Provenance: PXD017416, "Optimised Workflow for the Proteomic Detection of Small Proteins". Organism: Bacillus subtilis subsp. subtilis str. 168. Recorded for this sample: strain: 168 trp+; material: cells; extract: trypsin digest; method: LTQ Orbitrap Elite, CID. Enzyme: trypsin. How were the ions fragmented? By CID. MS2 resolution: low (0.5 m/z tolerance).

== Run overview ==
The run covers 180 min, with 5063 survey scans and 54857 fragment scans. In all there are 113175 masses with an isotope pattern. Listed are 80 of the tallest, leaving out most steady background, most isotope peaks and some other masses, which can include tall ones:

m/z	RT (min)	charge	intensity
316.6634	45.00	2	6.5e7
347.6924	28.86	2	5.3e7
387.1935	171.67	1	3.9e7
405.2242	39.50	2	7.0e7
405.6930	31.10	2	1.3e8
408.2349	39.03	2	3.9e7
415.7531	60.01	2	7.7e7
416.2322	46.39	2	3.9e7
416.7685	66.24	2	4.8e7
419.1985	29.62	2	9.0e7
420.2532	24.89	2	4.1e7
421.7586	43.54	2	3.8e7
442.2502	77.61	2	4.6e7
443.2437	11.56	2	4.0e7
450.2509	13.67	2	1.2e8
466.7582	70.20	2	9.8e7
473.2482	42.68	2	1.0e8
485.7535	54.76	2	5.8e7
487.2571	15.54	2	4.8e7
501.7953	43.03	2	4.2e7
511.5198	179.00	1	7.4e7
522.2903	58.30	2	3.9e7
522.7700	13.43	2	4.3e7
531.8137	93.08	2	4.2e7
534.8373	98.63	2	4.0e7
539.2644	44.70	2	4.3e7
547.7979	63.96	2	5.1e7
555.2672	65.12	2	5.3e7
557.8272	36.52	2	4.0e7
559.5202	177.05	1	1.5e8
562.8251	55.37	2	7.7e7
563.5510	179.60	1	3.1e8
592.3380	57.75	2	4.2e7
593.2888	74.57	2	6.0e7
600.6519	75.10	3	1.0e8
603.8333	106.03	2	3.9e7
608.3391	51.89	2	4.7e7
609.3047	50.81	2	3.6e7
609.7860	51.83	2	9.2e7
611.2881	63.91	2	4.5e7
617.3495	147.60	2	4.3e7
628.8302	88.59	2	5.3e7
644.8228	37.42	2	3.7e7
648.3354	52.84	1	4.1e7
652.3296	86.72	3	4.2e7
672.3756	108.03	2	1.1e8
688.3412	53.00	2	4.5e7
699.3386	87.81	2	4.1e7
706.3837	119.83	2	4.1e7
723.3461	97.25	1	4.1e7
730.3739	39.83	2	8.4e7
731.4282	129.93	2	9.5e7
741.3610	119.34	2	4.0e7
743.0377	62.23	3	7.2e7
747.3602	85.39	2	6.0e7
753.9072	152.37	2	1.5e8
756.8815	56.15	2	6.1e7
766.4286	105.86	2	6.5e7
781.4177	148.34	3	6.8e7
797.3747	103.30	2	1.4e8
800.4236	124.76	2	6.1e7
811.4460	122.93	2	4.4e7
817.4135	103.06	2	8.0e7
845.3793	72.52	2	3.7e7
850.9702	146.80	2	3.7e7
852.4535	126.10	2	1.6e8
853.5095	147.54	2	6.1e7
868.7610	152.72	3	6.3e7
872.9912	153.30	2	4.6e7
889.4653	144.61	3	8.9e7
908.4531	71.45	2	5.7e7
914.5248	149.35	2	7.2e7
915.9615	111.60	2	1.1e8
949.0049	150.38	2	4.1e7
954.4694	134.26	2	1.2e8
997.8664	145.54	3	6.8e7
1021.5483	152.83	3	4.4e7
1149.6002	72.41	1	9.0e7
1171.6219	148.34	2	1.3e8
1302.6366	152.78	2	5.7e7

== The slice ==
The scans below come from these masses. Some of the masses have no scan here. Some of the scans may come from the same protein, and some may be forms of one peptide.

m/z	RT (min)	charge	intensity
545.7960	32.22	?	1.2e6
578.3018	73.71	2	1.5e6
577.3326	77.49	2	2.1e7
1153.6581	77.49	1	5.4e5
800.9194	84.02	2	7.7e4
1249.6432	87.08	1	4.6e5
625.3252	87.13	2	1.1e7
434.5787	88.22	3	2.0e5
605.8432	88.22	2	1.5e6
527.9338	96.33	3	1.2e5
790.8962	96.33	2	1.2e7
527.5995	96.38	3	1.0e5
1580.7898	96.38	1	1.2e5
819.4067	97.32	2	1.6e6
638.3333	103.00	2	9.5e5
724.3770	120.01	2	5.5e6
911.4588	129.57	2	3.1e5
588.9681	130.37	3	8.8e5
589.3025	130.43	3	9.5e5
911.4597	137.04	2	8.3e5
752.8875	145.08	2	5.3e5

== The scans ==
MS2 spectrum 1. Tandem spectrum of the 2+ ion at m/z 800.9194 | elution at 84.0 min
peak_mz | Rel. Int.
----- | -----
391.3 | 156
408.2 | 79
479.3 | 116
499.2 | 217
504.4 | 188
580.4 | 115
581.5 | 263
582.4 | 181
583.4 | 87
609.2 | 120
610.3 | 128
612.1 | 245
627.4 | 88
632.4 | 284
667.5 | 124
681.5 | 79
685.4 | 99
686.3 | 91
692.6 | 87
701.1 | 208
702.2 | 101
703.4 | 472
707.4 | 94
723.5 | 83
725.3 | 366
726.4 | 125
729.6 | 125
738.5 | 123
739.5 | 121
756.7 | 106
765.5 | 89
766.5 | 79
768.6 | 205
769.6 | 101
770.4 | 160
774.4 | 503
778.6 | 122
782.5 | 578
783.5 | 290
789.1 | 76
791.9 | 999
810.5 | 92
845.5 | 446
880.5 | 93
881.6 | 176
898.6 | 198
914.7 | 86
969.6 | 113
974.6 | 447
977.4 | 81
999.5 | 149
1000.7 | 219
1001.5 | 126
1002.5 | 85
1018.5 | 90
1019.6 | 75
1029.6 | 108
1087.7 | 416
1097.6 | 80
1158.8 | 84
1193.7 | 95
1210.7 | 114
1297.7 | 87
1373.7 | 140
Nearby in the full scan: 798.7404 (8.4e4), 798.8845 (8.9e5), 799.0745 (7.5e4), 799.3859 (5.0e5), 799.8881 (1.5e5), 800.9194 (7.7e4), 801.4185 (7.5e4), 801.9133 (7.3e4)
Best match: QVNTALEAAAQLSER - 99%
Source protein: Acetoin:2,6-dichlorophenolindophenol oxidoreductase subunit beta (acoB, O34591)
Fragment assignments: 391.3 is y3, 504.4 is y4, 632.4 is y5, 703.4 is y6, 774.4 is y7, 845.5 is y8, 974.6 is y9, 1087.7 is y10, 1158.8 is y11, 1373.7 is y13, 627.4 is b6, 898.6 is b9, 969.6 is b10, 1097.6 is b11, 1210.7 is b12, 1297.7 is b13, 685.4 is y6-H2O, 738.5 is b7-H2O, 810.5 is b8-NH3, 880.5 is b9-H2O, 1193.7 is b12-NH3, 791.9 is prec-H2O++

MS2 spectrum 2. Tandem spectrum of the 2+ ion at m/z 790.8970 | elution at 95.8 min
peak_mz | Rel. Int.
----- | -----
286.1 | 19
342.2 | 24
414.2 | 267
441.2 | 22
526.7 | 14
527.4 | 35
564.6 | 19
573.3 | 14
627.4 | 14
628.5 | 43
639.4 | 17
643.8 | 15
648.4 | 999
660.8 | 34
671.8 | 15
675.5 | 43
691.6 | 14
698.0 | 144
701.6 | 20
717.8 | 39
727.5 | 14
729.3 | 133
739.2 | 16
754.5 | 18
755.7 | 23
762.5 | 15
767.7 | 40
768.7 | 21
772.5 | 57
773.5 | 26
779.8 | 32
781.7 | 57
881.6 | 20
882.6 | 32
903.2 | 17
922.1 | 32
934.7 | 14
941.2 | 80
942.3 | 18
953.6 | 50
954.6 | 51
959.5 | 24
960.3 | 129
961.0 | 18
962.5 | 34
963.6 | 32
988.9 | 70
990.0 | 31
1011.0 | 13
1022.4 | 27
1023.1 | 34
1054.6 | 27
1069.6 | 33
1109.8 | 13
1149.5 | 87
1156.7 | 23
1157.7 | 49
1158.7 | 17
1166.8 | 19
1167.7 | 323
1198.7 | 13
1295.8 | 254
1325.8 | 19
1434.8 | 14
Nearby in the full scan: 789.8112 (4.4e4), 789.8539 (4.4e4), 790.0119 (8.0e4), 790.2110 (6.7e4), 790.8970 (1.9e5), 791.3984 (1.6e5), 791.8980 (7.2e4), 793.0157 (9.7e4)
Best match: GEVPEDYYTIPLGK - 99%
Source protein: Acetoin:2,6-dichlorophenolindophenol oxidoreductase subunit beta (acoB, O34591)
Fragment assignments: 414.2 is y4, 527.4 is y5, 628.5 is y6, 954.6 is y8, 1069.6 is y9, 1295.8 is y11, 648.4 is y11++, 698.0 is y12++, 627.4 is b6, 953.6 is b8, 1054.6 is b9, 1167.7 is b10, 772.5 is b7-H2O, 1149.5 is b10-H2O

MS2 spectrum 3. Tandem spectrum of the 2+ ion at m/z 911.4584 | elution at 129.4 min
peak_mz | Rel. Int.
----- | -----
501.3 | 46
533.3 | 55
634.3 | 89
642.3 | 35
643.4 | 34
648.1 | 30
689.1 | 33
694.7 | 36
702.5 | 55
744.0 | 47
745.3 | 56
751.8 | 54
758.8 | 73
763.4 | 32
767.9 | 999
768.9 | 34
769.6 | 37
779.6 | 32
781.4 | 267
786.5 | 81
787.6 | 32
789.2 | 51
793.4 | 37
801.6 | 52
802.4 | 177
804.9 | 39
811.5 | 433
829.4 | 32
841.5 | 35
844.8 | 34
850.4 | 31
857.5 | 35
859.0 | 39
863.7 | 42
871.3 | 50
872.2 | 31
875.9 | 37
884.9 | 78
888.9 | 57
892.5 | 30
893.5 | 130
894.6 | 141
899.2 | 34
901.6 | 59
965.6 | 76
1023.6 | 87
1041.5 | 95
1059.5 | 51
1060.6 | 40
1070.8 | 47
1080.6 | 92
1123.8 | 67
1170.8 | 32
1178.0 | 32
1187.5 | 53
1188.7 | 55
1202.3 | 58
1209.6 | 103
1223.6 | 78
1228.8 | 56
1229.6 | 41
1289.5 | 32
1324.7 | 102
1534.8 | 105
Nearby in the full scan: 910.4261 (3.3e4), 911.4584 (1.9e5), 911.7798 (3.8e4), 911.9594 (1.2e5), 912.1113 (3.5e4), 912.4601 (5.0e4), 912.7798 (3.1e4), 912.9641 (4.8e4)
Best match: SLSPLDEDAIFTSLE(cam)K - 70%; alternatively SLSPLDEDAIFTSLEK(cam) - 5%
Source protein: Acetoin:2,6-dichlorophenolindophenol oxidoreductase subunit beta (acoB, O34591), if the peptide is right
Fragment assignments (top candidate): 533.3 is y4, 634.3 is y5, 781.4 is y6, 894.6 is y7, 965.6 is y8, 1080.6 is y9, 1209.6 is y10, 1324.7 is y11, 1534.8 is y13, 767.9 is y13++, 811.5 is y14++, 857.5 is b8, 1041.5 is b10, 1188.7 is b11, 763.4 is y6-H2O, 802.4 is y14-H2O++, 1023.6 is b10-H2O, 829.4 is a8

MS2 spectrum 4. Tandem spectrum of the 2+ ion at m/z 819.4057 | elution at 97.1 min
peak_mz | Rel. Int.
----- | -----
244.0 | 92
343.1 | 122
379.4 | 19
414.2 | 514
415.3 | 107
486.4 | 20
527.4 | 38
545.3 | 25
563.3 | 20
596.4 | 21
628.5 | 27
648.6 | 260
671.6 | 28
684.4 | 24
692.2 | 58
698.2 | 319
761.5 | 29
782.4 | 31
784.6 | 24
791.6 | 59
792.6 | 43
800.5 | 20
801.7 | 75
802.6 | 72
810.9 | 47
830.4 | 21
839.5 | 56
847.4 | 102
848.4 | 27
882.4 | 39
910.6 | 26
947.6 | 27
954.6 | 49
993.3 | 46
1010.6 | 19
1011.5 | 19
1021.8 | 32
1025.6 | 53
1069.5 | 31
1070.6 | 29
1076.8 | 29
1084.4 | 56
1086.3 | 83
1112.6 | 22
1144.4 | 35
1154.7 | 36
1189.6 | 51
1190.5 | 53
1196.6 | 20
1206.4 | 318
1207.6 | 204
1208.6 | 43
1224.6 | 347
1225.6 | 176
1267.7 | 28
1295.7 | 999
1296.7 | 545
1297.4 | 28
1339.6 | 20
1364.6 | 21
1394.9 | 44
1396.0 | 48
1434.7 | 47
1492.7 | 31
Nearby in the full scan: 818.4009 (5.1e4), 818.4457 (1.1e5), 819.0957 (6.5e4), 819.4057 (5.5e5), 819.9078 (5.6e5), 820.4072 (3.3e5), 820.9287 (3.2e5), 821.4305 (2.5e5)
Relative to scan 2, the neutral mass is about 57.02 Da heavier. Shared peaks include that scan's y4, y5, y6, y8, y9, y11, y11++ and y12++. Moved by the same mass: scan 2's b6 to 684.4, b8 to 1010.6, b10 to 1224.6.
Best match: (cam)-GEVPEDYYTIPLGK - 70%
Source protein: Acetoin:2,6-dichlorophenolindophenol oxidoreductase subunit beta (acoB, O34591), if the peptide is right
Fragment assignments: 414.2 is y4, 527.4 is y5, 628.5 is y6, 791.6 is y7, 954.6 is y8, 1069.5 is y9, 1295.7 is y11, 648.6 is y11++, 1394.9 is y12, 698.2 is y12++, 244.0 is b2, 343.1 is b3, 684.4 is b6, 847.4 is b7, 1010.6 is b8, 1224.6 is b10, 1434.7 is b12, 1206.4 is b10-H2O, 1196.6 is a10, 415.3 is y4 isotope, 848.4 is b7 isotope, 1207.6 is b10-H2O isotope, 1225.6 is b10 isotope, 1296.7 is y11 isotope

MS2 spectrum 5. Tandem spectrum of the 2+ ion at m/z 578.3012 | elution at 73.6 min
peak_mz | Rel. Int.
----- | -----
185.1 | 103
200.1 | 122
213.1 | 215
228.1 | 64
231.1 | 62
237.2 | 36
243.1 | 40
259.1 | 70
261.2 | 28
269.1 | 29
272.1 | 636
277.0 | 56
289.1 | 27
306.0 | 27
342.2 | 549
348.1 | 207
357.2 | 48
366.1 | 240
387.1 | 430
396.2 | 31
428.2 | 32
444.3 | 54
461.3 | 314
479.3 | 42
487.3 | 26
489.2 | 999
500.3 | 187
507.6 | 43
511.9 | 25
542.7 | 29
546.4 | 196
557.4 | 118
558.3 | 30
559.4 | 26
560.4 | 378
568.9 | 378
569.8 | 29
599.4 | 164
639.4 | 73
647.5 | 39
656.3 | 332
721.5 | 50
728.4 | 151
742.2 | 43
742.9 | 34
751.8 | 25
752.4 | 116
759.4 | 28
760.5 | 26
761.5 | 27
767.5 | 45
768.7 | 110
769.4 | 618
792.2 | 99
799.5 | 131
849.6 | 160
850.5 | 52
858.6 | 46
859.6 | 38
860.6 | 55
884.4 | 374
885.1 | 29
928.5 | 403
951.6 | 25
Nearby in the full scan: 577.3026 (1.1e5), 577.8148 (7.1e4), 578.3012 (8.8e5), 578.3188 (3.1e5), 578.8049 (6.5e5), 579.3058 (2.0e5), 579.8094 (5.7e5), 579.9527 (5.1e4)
Best match: (cam)-GIEAEVLDPR - 60%
Source protein: Acetoin:2,6-dichlorophenolindophenol oxidoreductase subunit beta (acoB, O34591), if the peptide is right
Fragment assignments: 272.1 is y2, 387.1 is y3, 500.3 is y4, 599.4 is y5, 728.4 is y6, 799.5 is y7, 928.5 is y8, 228.1 is b2, 357.2 is b3, 428.2 is b4, 557.4 is b5, 656.3 is b6, 769.4 is b7, 884.4 is b8, 752.4 is b7-NH3, 200.1 is a2, 568.9 is prec-H2O++, 558.3 is b5 isotope

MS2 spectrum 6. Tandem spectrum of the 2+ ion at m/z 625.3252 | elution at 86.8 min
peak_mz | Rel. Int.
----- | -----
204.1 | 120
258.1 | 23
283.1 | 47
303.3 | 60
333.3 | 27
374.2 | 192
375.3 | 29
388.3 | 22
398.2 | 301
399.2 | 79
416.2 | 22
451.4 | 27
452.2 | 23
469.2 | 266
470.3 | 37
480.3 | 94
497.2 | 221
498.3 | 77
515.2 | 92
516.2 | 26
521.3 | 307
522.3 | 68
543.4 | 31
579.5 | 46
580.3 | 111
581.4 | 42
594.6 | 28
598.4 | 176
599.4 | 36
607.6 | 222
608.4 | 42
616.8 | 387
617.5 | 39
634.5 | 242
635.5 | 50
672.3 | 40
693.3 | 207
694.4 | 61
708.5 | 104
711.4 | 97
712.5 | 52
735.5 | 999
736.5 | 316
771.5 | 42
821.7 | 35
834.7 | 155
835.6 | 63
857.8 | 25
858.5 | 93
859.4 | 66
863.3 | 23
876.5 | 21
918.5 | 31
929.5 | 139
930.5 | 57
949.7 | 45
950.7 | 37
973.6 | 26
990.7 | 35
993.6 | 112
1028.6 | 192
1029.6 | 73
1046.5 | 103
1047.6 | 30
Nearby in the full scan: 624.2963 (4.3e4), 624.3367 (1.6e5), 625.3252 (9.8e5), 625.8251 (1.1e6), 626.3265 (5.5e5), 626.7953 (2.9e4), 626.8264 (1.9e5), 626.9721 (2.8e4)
Best match: EGNDVTLFAVGK - 99%
Source protein: Acetoin:2,6-dichlorophenolindophenol oxidoreductase subunit beta (acoB, O34591)
Fragment assignments: 204.1 is y2, 303.3 is y3, 374.2 is y4, 521.3 is y5, 634.5 is y6, 735.5 is y7, 834.7 is y8, 416.2 is b4, 515.2 is b5, 876.5 is b8, 1046.5 is b10, 283.1 is b3-H2O, 398.2 is b4-H2O, 497.2 is b5-H2O, 598.4 is b6-H2O, 711.4 is b7-H2O, 858.5 is b8-H2O, 929.5 is b9-H2O, 1028.6 is b10-H2O, 616.8 is prec-H2O++, 375.3 is y4 isotope, 516.2 is b5 isotope, 522.3 is y5 isotope, 599.4 is b6-H2O isotope, 635.5 is y6 isotope, 736.5 is y7 isotope, 835.6 is y8 isotope, 1047.6 is b10 isotope

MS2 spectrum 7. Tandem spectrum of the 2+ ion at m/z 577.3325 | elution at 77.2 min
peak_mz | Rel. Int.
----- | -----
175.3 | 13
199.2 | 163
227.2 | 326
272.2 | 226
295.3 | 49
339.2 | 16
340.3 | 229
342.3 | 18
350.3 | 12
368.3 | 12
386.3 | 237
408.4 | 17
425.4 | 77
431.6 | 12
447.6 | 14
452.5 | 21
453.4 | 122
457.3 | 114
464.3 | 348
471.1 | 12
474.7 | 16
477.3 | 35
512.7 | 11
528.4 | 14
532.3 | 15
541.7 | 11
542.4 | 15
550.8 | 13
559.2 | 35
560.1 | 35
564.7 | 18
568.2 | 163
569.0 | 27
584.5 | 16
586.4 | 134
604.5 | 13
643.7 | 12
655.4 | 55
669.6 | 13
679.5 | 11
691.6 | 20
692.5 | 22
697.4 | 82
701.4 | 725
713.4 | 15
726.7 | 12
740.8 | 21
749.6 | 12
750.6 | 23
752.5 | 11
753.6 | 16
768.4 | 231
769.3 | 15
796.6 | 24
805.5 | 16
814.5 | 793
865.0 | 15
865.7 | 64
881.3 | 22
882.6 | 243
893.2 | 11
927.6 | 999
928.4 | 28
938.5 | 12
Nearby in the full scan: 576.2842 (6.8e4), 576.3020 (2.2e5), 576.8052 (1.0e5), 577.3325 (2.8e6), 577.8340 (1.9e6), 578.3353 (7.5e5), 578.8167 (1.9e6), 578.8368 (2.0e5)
Best match: LIIIDEANPR - 99%
Source protein: Acetoin:2,6-dichlorophenolindophenol oxidoreductase subunit beta (acoB, O34591)
Fragment assignments: 272.2 is y2, 386.3 is y3, 457.3 is y4, 586.4 is y5, 701.4 is y6, 814.5 is y7, 927.6 is y8, 464.3 is y8++, 227.2 is b2, 340.3 is b3, 453.4 is b4, 697.4 is b6, 768.4 is b7, 882.6 is b8, 750.6 is b7-H2O, 199.2 is a2, 425.4 is a4, 769.3 is b7 isotope, 928.4 is y8 isotope

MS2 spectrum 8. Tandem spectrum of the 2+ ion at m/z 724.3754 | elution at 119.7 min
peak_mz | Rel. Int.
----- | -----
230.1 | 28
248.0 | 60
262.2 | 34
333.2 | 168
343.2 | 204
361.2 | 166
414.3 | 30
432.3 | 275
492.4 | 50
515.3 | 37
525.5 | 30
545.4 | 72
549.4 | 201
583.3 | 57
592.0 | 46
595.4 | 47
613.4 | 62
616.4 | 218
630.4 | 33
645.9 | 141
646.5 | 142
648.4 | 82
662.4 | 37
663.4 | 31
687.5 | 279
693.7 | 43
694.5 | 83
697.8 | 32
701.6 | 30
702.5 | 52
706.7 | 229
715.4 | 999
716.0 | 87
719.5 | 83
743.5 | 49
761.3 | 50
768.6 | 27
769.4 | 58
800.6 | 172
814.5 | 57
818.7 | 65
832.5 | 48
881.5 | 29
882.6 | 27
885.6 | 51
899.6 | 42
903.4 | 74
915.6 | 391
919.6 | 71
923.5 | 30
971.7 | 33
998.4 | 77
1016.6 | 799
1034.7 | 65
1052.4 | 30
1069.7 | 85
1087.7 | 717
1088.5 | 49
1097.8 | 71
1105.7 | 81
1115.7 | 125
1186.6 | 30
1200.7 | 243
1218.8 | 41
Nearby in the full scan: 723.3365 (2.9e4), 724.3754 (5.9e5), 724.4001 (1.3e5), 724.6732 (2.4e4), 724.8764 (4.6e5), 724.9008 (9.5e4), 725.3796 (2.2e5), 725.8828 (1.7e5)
Best match: C(cam)SIATDIAALVADK - 50%; alternatively C(cam)SIATDIAAIVADK - 50%
Source protein: Acetoin:2,6-dichlorophenolindophenol oxidoreductase subunit beta (acoB, O34591)
Fragment assignments (top candidate): 262.2 is y2, 545.4 is y5, 616.4 is y6, 687.5 is y7, 800.6 is y8, 915.6 is y9, 1016.6 is y10, 1087.7 is y11, 1200.7 is y12, 361.2 is b3, 648.4 is b6, 761.3 is b7, 832.5 is b8, 903.4 is b9, 1115.7 is b11, 1186.6 is b12, 1069.7 is y11-H2O, 230.1 is b2-H2O, 343.2 is b3-H2O, 515.3 is b5-H2O, 630.4 is b6-H2O, 743.5 is b7-H2O, 814.5 is b8-H2O, 885.6 is b9-H2O, 333.2 is y3 or a3, 432.3 is b4 or y4, 715.4 is prec-H2O++, 1088.5 is y11 isotope

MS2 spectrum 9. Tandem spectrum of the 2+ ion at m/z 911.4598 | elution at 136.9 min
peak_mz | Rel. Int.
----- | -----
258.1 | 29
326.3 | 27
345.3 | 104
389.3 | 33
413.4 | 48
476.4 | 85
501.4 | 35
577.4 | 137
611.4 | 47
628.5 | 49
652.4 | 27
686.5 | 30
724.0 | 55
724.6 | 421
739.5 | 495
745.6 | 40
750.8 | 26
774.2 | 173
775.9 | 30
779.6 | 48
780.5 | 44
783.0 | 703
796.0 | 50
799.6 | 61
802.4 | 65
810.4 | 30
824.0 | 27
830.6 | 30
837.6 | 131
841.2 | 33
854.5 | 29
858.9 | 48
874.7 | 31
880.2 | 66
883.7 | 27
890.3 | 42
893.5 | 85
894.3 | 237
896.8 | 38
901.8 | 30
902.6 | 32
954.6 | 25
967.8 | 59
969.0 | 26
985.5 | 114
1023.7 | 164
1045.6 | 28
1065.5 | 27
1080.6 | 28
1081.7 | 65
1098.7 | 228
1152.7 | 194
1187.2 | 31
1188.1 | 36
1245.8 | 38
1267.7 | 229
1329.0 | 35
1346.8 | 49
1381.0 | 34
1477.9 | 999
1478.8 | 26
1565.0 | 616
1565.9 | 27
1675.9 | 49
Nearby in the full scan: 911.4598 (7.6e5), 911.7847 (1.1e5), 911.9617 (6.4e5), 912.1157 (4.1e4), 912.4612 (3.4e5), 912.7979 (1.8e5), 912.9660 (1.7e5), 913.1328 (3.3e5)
Best match: (cam)-SLSPLDEDAIFTSLEK - 50%
Source protein: Acetoin:2,6-dichlorophenolindophenol oxidoreductase subunit beta (acoB, O34591), if the peptide is right
Fragment assignments: 389.3 is y3, 476.4 is y4, 577.4 is y5, 724.6 is y6, 837.6 is y7, 1023.7 is y9, 1152.7 is y10, 1267.7 is y11, 1381.0 is y12, 1477.9 is y13, 739.5 is y13++, 1565.0 is y14, 783.0 is y14++, 345.3 is b3, 799.6 is b7, 985.5 is b9, 1098.7 is b10, 1245.8 is b11, 1346.8 is b12, 1675.9 is b15, 774.2 is y14-H2O++, 830.6 is y15-H2O++, 652.4 is b6-H2O, 1080.6 is b10-H2O, 1081.7 is b10-NH3, 902.6 is prec-H2O++, 1478.8 is y13 isotope, 1565.9 is y14 isotope

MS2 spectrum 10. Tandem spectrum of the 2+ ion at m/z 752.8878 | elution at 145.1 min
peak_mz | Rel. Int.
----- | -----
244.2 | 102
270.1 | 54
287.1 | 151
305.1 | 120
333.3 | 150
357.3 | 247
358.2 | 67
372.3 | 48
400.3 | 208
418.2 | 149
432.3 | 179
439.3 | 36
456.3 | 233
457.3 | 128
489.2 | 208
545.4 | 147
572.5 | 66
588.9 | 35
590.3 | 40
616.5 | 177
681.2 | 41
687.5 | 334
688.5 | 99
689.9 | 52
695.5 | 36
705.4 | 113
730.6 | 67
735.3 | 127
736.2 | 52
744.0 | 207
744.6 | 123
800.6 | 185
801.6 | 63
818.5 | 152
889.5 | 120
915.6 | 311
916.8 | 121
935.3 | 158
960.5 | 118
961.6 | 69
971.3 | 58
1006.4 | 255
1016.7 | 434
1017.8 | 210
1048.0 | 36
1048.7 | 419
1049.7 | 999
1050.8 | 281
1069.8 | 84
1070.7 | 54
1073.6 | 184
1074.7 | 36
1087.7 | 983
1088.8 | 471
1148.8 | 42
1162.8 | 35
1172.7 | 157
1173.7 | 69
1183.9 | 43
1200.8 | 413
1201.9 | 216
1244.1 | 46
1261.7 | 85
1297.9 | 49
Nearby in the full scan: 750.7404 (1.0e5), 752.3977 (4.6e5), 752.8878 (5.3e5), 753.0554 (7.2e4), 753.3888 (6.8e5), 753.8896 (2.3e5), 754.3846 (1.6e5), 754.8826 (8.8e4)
Best match: (cam)-C(cam)SIATDIAALVADK - 35%; alternatively (cam)-C(cam)SIATDIAAIVADK - 35%
Source protein: Acetoin:2,6-dichlorophenolindophenol oxidoreductase subunit beta (acoB, O34591), if the peptide is right
Fragment assignments (top candidate): 333.3 is y3, 432.3 is y4, 545.4 is y5, 616.5 is y6, 687.5 is y7, 800.6 is y8, 915.6 is y9, 1016.7 is y10, 1087.7 is y11, 1200.8 is y12, 305.1 is b2, 418.2 is b3, 489.2 is b4, 590.3 is b5, 705.4 is b6, 818.5 is b7, 889.5 is b8, 960.5 is b9, 1073.6 is b10, 1172.7 is b11, 244.2 is y2-H2O, 287.1 is b2-H2O, 400.3 is b3-H2O, 744.0 is prec-H2O++, 688.5 is y7 isotope, 801.6 is y8 isotope, 916.8 is y9 isotope, 961.6 is b9 isotope, 1017.8 is y10 isotope, 1074.7 is b10 isotope, 1088.8 is y11 isotope, 1173.7 is b11 isotope, 1201.9 is y12 isotope

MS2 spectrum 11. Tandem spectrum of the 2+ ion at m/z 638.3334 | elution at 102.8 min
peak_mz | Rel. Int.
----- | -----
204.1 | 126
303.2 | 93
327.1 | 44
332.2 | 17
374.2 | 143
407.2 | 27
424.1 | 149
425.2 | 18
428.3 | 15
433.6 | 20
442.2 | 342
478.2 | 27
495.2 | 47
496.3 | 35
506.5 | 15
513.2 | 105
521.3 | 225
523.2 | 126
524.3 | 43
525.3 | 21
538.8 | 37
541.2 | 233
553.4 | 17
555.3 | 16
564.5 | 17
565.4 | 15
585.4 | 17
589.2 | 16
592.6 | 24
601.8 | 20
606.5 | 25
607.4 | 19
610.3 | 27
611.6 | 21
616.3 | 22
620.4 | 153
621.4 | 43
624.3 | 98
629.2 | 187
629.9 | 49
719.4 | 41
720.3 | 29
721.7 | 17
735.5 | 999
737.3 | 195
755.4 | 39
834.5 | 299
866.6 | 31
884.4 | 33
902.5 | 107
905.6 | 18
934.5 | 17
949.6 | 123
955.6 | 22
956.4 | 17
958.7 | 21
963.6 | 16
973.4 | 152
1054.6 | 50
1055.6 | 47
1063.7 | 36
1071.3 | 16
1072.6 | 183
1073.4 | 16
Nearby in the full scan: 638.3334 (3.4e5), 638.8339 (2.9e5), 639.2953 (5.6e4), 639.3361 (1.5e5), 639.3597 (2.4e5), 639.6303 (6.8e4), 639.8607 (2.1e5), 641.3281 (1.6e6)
Against scan 6, this peptide measures about 26.02 Da heavier. Recurring here: that scan's y2, y3, y4, y5, y7 and y8. Shifted by that mass: scan 6's b4 to 442.2, b5 to 541.2, b8 to 902.5, b10 to 1072.6.
Best match: (+26)-EGNDVTLFAVGK - 80%
Source protein: Acetoin:2,6-dichlorophenolindophenol oxidoreductase subunit beta (acoB, O34591), if the peptide is right
Fragment assignments: 204.1 is y2, 303.2 is y3, 374.2 is y4, 521.3 is y5, 735.5 is y7, 834.5 is y8, 949.6 is y9, 1063.7 is y10, 327.1 is b3, 442.2 is b4, 541.2 is b5, 755.4 is b7, 902.5 is b8, 973.4 is b9, 1072.6 is b10, 424.1 is b4-H2O, 523.2 is b5-H2O, 624.3 is b6-H2O, 737.3 is b7-H2O, 884.4 is b8-H2O, 955.6 is b9-H2O, 1054.6 is b10-H2O, 513.2 is a5, 629.2 is prec-H2O++, 1073.4 is b10 isotope

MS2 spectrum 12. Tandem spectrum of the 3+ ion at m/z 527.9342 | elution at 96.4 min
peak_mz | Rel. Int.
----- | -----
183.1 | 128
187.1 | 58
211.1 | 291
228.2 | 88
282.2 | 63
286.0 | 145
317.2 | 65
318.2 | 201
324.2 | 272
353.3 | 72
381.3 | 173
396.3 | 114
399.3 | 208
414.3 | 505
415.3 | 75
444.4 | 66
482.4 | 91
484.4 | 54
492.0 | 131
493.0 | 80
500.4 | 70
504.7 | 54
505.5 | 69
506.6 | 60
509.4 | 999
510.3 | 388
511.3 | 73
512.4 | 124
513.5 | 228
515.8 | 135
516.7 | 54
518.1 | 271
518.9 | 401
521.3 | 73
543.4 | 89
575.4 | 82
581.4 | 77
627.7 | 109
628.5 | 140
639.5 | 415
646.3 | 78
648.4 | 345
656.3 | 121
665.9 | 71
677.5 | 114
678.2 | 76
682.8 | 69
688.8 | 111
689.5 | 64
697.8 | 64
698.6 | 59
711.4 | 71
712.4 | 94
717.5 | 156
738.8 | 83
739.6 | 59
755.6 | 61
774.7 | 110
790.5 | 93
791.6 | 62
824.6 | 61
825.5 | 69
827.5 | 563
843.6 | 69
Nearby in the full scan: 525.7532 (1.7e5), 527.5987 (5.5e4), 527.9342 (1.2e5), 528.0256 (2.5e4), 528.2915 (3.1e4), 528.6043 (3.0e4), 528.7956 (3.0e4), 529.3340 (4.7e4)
Best match: GEVPEDYYTIPLGK with an M+1 precursor - 99%
Source protein: Acetoin:2,6-dichlorophenolindophenol oxidoreductase subunit beta (acoB, O34591)
Fragment assignments: 317.2 is y3, 414.3 is y4, 628.5 is y6, 648.4 is y11++, 697.8 is y12++, 187.1 is b2, 286.0 is b3, 512.4 is b5, 790.5 is b7, 509.4 is y5-H2O, 639.5 is y11-H2O++, 518.9 is b9-H2O++, 575.4 is b10-H2O++, 415.3 is y4 isotope, 510.3 is y5-H2O isotope

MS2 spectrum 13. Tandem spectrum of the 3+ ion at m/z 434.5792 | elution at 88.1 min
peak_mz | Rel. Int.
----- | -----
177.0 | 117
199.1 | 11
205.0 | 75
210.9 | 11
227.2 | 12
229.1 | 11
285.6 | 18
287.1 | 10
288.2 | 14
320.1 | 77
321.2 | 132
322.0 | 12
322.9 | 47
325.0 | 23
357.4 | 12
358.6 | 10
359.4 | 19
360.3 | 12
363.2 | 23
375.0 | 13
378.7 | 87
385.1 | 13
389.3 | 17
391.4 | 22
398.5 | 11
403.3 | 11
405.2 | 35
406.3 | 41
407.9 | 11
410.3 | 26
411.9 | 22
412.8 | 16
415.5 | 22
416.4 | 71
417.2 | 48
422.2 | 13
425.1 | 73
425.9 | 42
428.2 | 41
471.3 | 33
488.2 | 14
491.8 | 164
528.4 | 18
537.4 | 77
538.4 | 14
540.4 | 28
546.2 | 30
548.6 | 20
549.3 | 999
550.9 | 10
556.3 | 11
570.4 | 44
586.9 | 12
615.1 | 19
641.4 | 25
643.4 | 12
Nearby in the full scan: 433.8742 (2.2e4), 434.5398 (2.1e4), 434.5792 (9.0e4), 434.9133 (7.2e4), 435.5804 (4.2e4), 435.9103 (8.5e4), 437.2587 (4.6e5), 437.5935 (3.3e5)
Best match: GFDLLDAPIK(cam)R - 70%
Source protein: Acetoin:2,6-dichlorophenolindophenol oxidoreductase subunit beta (acoB, O34591), if the peptide is right
Fragment assignments: 570.4 is y4, 641.4 is y5, 321.2 is y5++, 378.7 is y6++, 491.8 is y8++, 549.3 is y9++, 205.0 is b2, 320.1 is b3, 546.2 is b5, 177.0 is a2, 405.2 is a4

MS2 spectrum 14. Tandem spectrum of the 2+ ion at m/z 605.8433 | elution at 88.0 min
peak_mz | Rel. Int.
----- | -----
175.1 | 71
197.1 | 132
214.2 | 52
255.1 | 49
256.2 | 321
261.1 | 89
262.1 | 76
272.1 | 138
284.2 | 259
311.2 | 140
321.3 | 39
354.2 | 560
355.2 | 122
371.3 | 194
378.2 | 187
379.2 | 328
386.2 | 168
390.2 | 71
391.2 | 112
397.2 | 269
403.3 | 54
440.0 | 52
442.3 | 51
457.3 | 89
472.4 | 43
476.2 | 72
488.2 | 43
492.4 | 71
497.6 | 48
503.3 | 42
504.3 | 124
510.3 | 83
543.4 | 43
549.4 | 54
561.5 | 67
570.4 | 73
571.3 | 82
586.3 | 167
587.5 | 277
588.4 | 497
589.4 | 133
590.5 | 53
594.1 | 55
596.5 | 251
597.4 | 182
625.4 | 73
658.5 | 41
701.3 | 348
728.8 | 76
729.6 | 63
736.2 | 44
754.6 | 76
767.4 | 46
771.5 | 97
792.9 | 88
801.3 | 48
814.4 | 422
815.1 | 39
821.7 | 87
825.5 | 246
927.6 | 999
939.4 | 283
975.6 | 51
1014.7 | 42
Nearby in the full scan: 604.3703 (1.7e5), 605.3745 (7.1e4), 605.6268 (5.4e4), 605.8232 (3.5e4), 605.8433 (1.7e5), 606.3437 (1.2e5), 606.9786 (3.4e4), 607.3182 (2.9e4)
Relative to scan 7, the neutral mass is about 57.02 Da heavier. The peaks in common include that scan's y2, y3, y4, y5, y6, y7 and y8. Shifted by that mass: scan 7's b2 to 284.2, b3 to 397.2, b4 to 510.3, b6 to 754.6, b7 to 825.5.
Best match: (cam)-LIIIDEANPR - 55%
Source protein: Acetoin:2,6-dichlorophenolindophenol oxidoreductase subunit beta (acoB, O34591), if the peptide is right
Fragment assignments: 175.1 is y1, 272.1 is y2, 386.2 is y3, 457.3 is y4, 586.3 is y5, 701.3 is y6, 814.4 is y7, 927.6 is y8, 284.2 is b2, 397.2 is b3, 510.3 is b4, 625.4 is b5, 754.6 is b6, 825.5 is b7, 939.4 is b8, 255.1 is y2-NH3, 379.2 is b3-H2O, 492.4 is b4-H2O, 256.2 is a2

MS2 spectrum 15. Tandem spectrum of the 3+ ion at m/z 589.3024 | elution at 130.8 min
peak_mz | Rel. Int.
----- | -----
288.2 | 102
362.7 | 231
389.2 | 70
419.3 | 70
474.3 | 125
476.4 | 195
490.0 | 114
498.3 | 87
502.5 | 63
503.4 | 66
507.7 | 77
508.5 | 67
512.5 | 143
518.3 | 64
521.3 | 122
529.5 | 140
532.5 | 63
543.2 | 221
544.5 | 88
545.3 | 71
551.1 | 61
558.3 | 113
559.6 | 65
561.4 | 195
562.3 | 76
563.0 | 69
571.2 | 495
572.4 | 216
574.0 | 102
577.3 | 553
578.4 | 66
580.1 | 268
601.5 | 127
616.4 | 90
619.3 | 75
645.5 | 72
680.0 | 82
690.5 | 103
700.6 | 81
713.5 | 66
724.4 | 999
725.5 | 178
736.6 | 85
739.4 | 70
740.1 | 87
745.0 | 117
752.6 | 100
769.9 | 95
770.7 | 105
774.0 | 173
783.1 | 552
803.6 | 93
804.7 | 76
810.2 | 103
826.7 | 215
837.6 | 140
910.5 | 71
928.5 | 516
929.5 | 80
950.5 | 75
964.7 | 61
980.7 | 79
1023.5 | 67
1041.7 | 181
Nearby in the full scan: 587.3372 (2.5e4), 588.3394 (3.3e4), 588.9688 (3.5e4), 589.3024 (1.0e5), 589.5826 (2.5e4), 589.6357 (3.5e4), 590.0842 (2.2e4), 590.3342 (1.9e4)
Best match: SLSPLDEDAIFTSLEK with an M+1 precursor - 99%
Source protein: Acetoin:2,6-dichlorophenolindophenol oxidoreductase subunit beta (acoB, O34591)
Fragment assignments: 389.2 is y3, 476.4 is y4, 724.4 is y6, 837.6 is y7, 419.3 is y7++, 739.4 is y13++, 783.1 is y14++, 288.2 is b3, 498.3 is b5, 928.5 is b9, 1041.7 is b10, 521.3 is b10++, 645.5 is b12++, 810.2 is b15++, 503.4 is y9-H2O++, 774.0 is y14-H2O++, 910.5 is b9-H2O, 680.0 is b13-H2O++, 736.6 is b14-H2O++, 512.5 is y9++ or b10-H2O++, 577.3 is y5 or y10++, 725.5 is y6 isotope, 929.5 is b9 isotope

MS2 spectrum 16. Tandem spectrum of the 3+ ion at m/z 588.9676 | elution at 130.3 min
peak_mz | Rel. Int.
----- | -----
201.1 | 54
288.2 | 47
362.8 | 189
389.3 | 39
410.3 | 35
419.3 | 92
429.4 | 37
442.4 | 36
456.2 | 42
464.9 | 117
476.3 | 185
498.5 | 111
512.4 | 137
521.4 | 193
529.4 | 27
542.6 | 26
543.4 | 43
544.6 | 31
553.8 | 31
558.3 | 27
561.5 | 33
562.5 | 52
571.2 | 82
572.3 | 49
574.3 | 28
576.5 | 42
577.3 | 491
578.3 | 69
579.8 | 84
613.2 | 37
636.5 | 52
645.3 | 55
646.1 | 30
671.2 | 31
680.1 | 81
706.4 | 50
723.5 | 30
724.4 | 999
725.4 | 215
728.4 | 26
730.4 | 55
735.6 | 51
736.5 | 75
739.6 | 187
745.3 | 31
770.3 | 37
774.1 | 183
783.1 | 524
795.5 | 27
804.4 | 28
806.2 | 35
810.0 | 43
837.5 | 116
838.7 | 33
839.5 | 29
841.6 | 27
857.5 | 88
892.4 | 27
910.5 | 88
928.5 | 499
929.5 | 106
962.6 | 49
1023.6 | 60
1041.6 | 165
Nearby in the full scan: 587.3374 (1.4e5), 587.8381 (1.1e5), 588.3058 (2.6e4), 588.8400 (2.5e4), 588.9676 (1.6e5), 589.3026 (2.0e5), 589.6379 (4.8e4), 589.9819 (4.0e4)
Best match: SLSPLDEDAIFTSLEK - 99%
Source protein: Acetoin:2,6-dichlorophenolindophenol oxidoreductase subunit beta (acoB, O34591)
Fragment assignments: 389.3 is y3, 476.3 is y4, 577.3 is y5, 724.4 is y6, 362.8 is y6++, 837.5 is y7, 419.3 is y7++, 1023.6 is y9, 739.6 is y13++, 783.1 is y14++, 201.1 is b2, 288.2 is b3, 498.5 is b5, 857.5 is b8, 429.4 is b8++, 928.5 is b9, 464.9 is b9++, 1041.6 is b10, 521.4 is b10++, 810.0 is b15++, 706.4 is y6-H2O, 774.1 is y14-H2O++, 910.5 is b9-H2O, 680.1 is b13-H2O++, 736.5 is b14-H2O++, 512.4 is y9++ or b10-H2O++, 578.3 is y5 isotope, 725.4 is y6 isotope, 838.7 is y7 isotope, 929.5 is b9 isotope

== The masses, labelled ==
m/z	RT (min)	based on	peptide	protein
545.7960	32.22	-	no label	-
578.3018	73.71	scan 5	(cam)-GIEAEVLDPR (uncertain)	acoB, if the peptide is right
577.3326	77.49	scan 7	LIIIDEANPR	acoB
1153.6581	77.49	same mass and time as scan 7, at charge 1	LIIIDEANPR	acoB
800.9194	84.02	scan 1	QVNTALEAAAQLSER	acoB
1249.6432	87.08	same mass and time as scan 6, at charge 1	EGNDVTLFAVGK	acoB
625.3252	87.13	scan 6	EGNDVTLFAVGK	acoB
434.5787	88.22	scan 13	GFDLLDAPIK(cam)R (uncertain)	acoB, if the peptide is right
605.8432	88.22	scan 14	(cam)-LIIIDEANPR (uncertain)	acoB, if the peptide is right
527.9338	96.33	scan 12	GEVPEDYYTIPLGK with an M+1 precursor	acoB
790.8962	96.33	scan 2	GEVPEDYYTIPLGK	acoB
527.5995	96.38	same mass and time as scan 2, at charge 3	GEVPEDYYTIPLGK	acoB
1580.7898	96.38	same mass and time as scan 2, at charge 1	GEVPEDYYTIPLGK	acoB
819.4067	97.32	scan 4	(cam)-GEVPEDYYTIPLGK (uncertain)	acoB, if the peptide is right
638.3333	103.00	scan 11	(+26)-EGNDVTLFAVGK (uncertain)	acoB, if the peptide is right
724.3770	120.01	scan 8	C(cam)SIATDIAALVADK (I or L uncertain)	acoB
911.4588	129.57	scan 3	SLSPLDEDAIFTSLE(cam)K (uncertain)	acoB, if the peptide is right
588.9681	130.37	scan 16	SLSPLDEDAIFTSLEK	acoB
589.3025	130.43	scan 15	SLSPLDEDAIFTSLEK with an M+1 precursor	acoB
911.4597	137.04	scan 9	(cam)-SLSPLDEDAIFTSLEK (uncertain)	acoB, if the peptide is right
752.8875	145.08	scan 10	(cam)-C(cam)SIATDIAALVADK (only a guess)	acoB, if the peptide is right

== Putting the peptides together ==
- Scans 1, 2, 6, 7, 8, 12, 15 and 16: 6 peptides of Acetoin:2,6-dichlorophenolindophenol oxidoreductase subunit beta (acoB, O34591). These scans cover residues 194-207, 213-239, 250-265 and 269-292 of its 342 residues. Scans 3, 4, 5, 9, 10, 11, 13 and 14 may belong here too.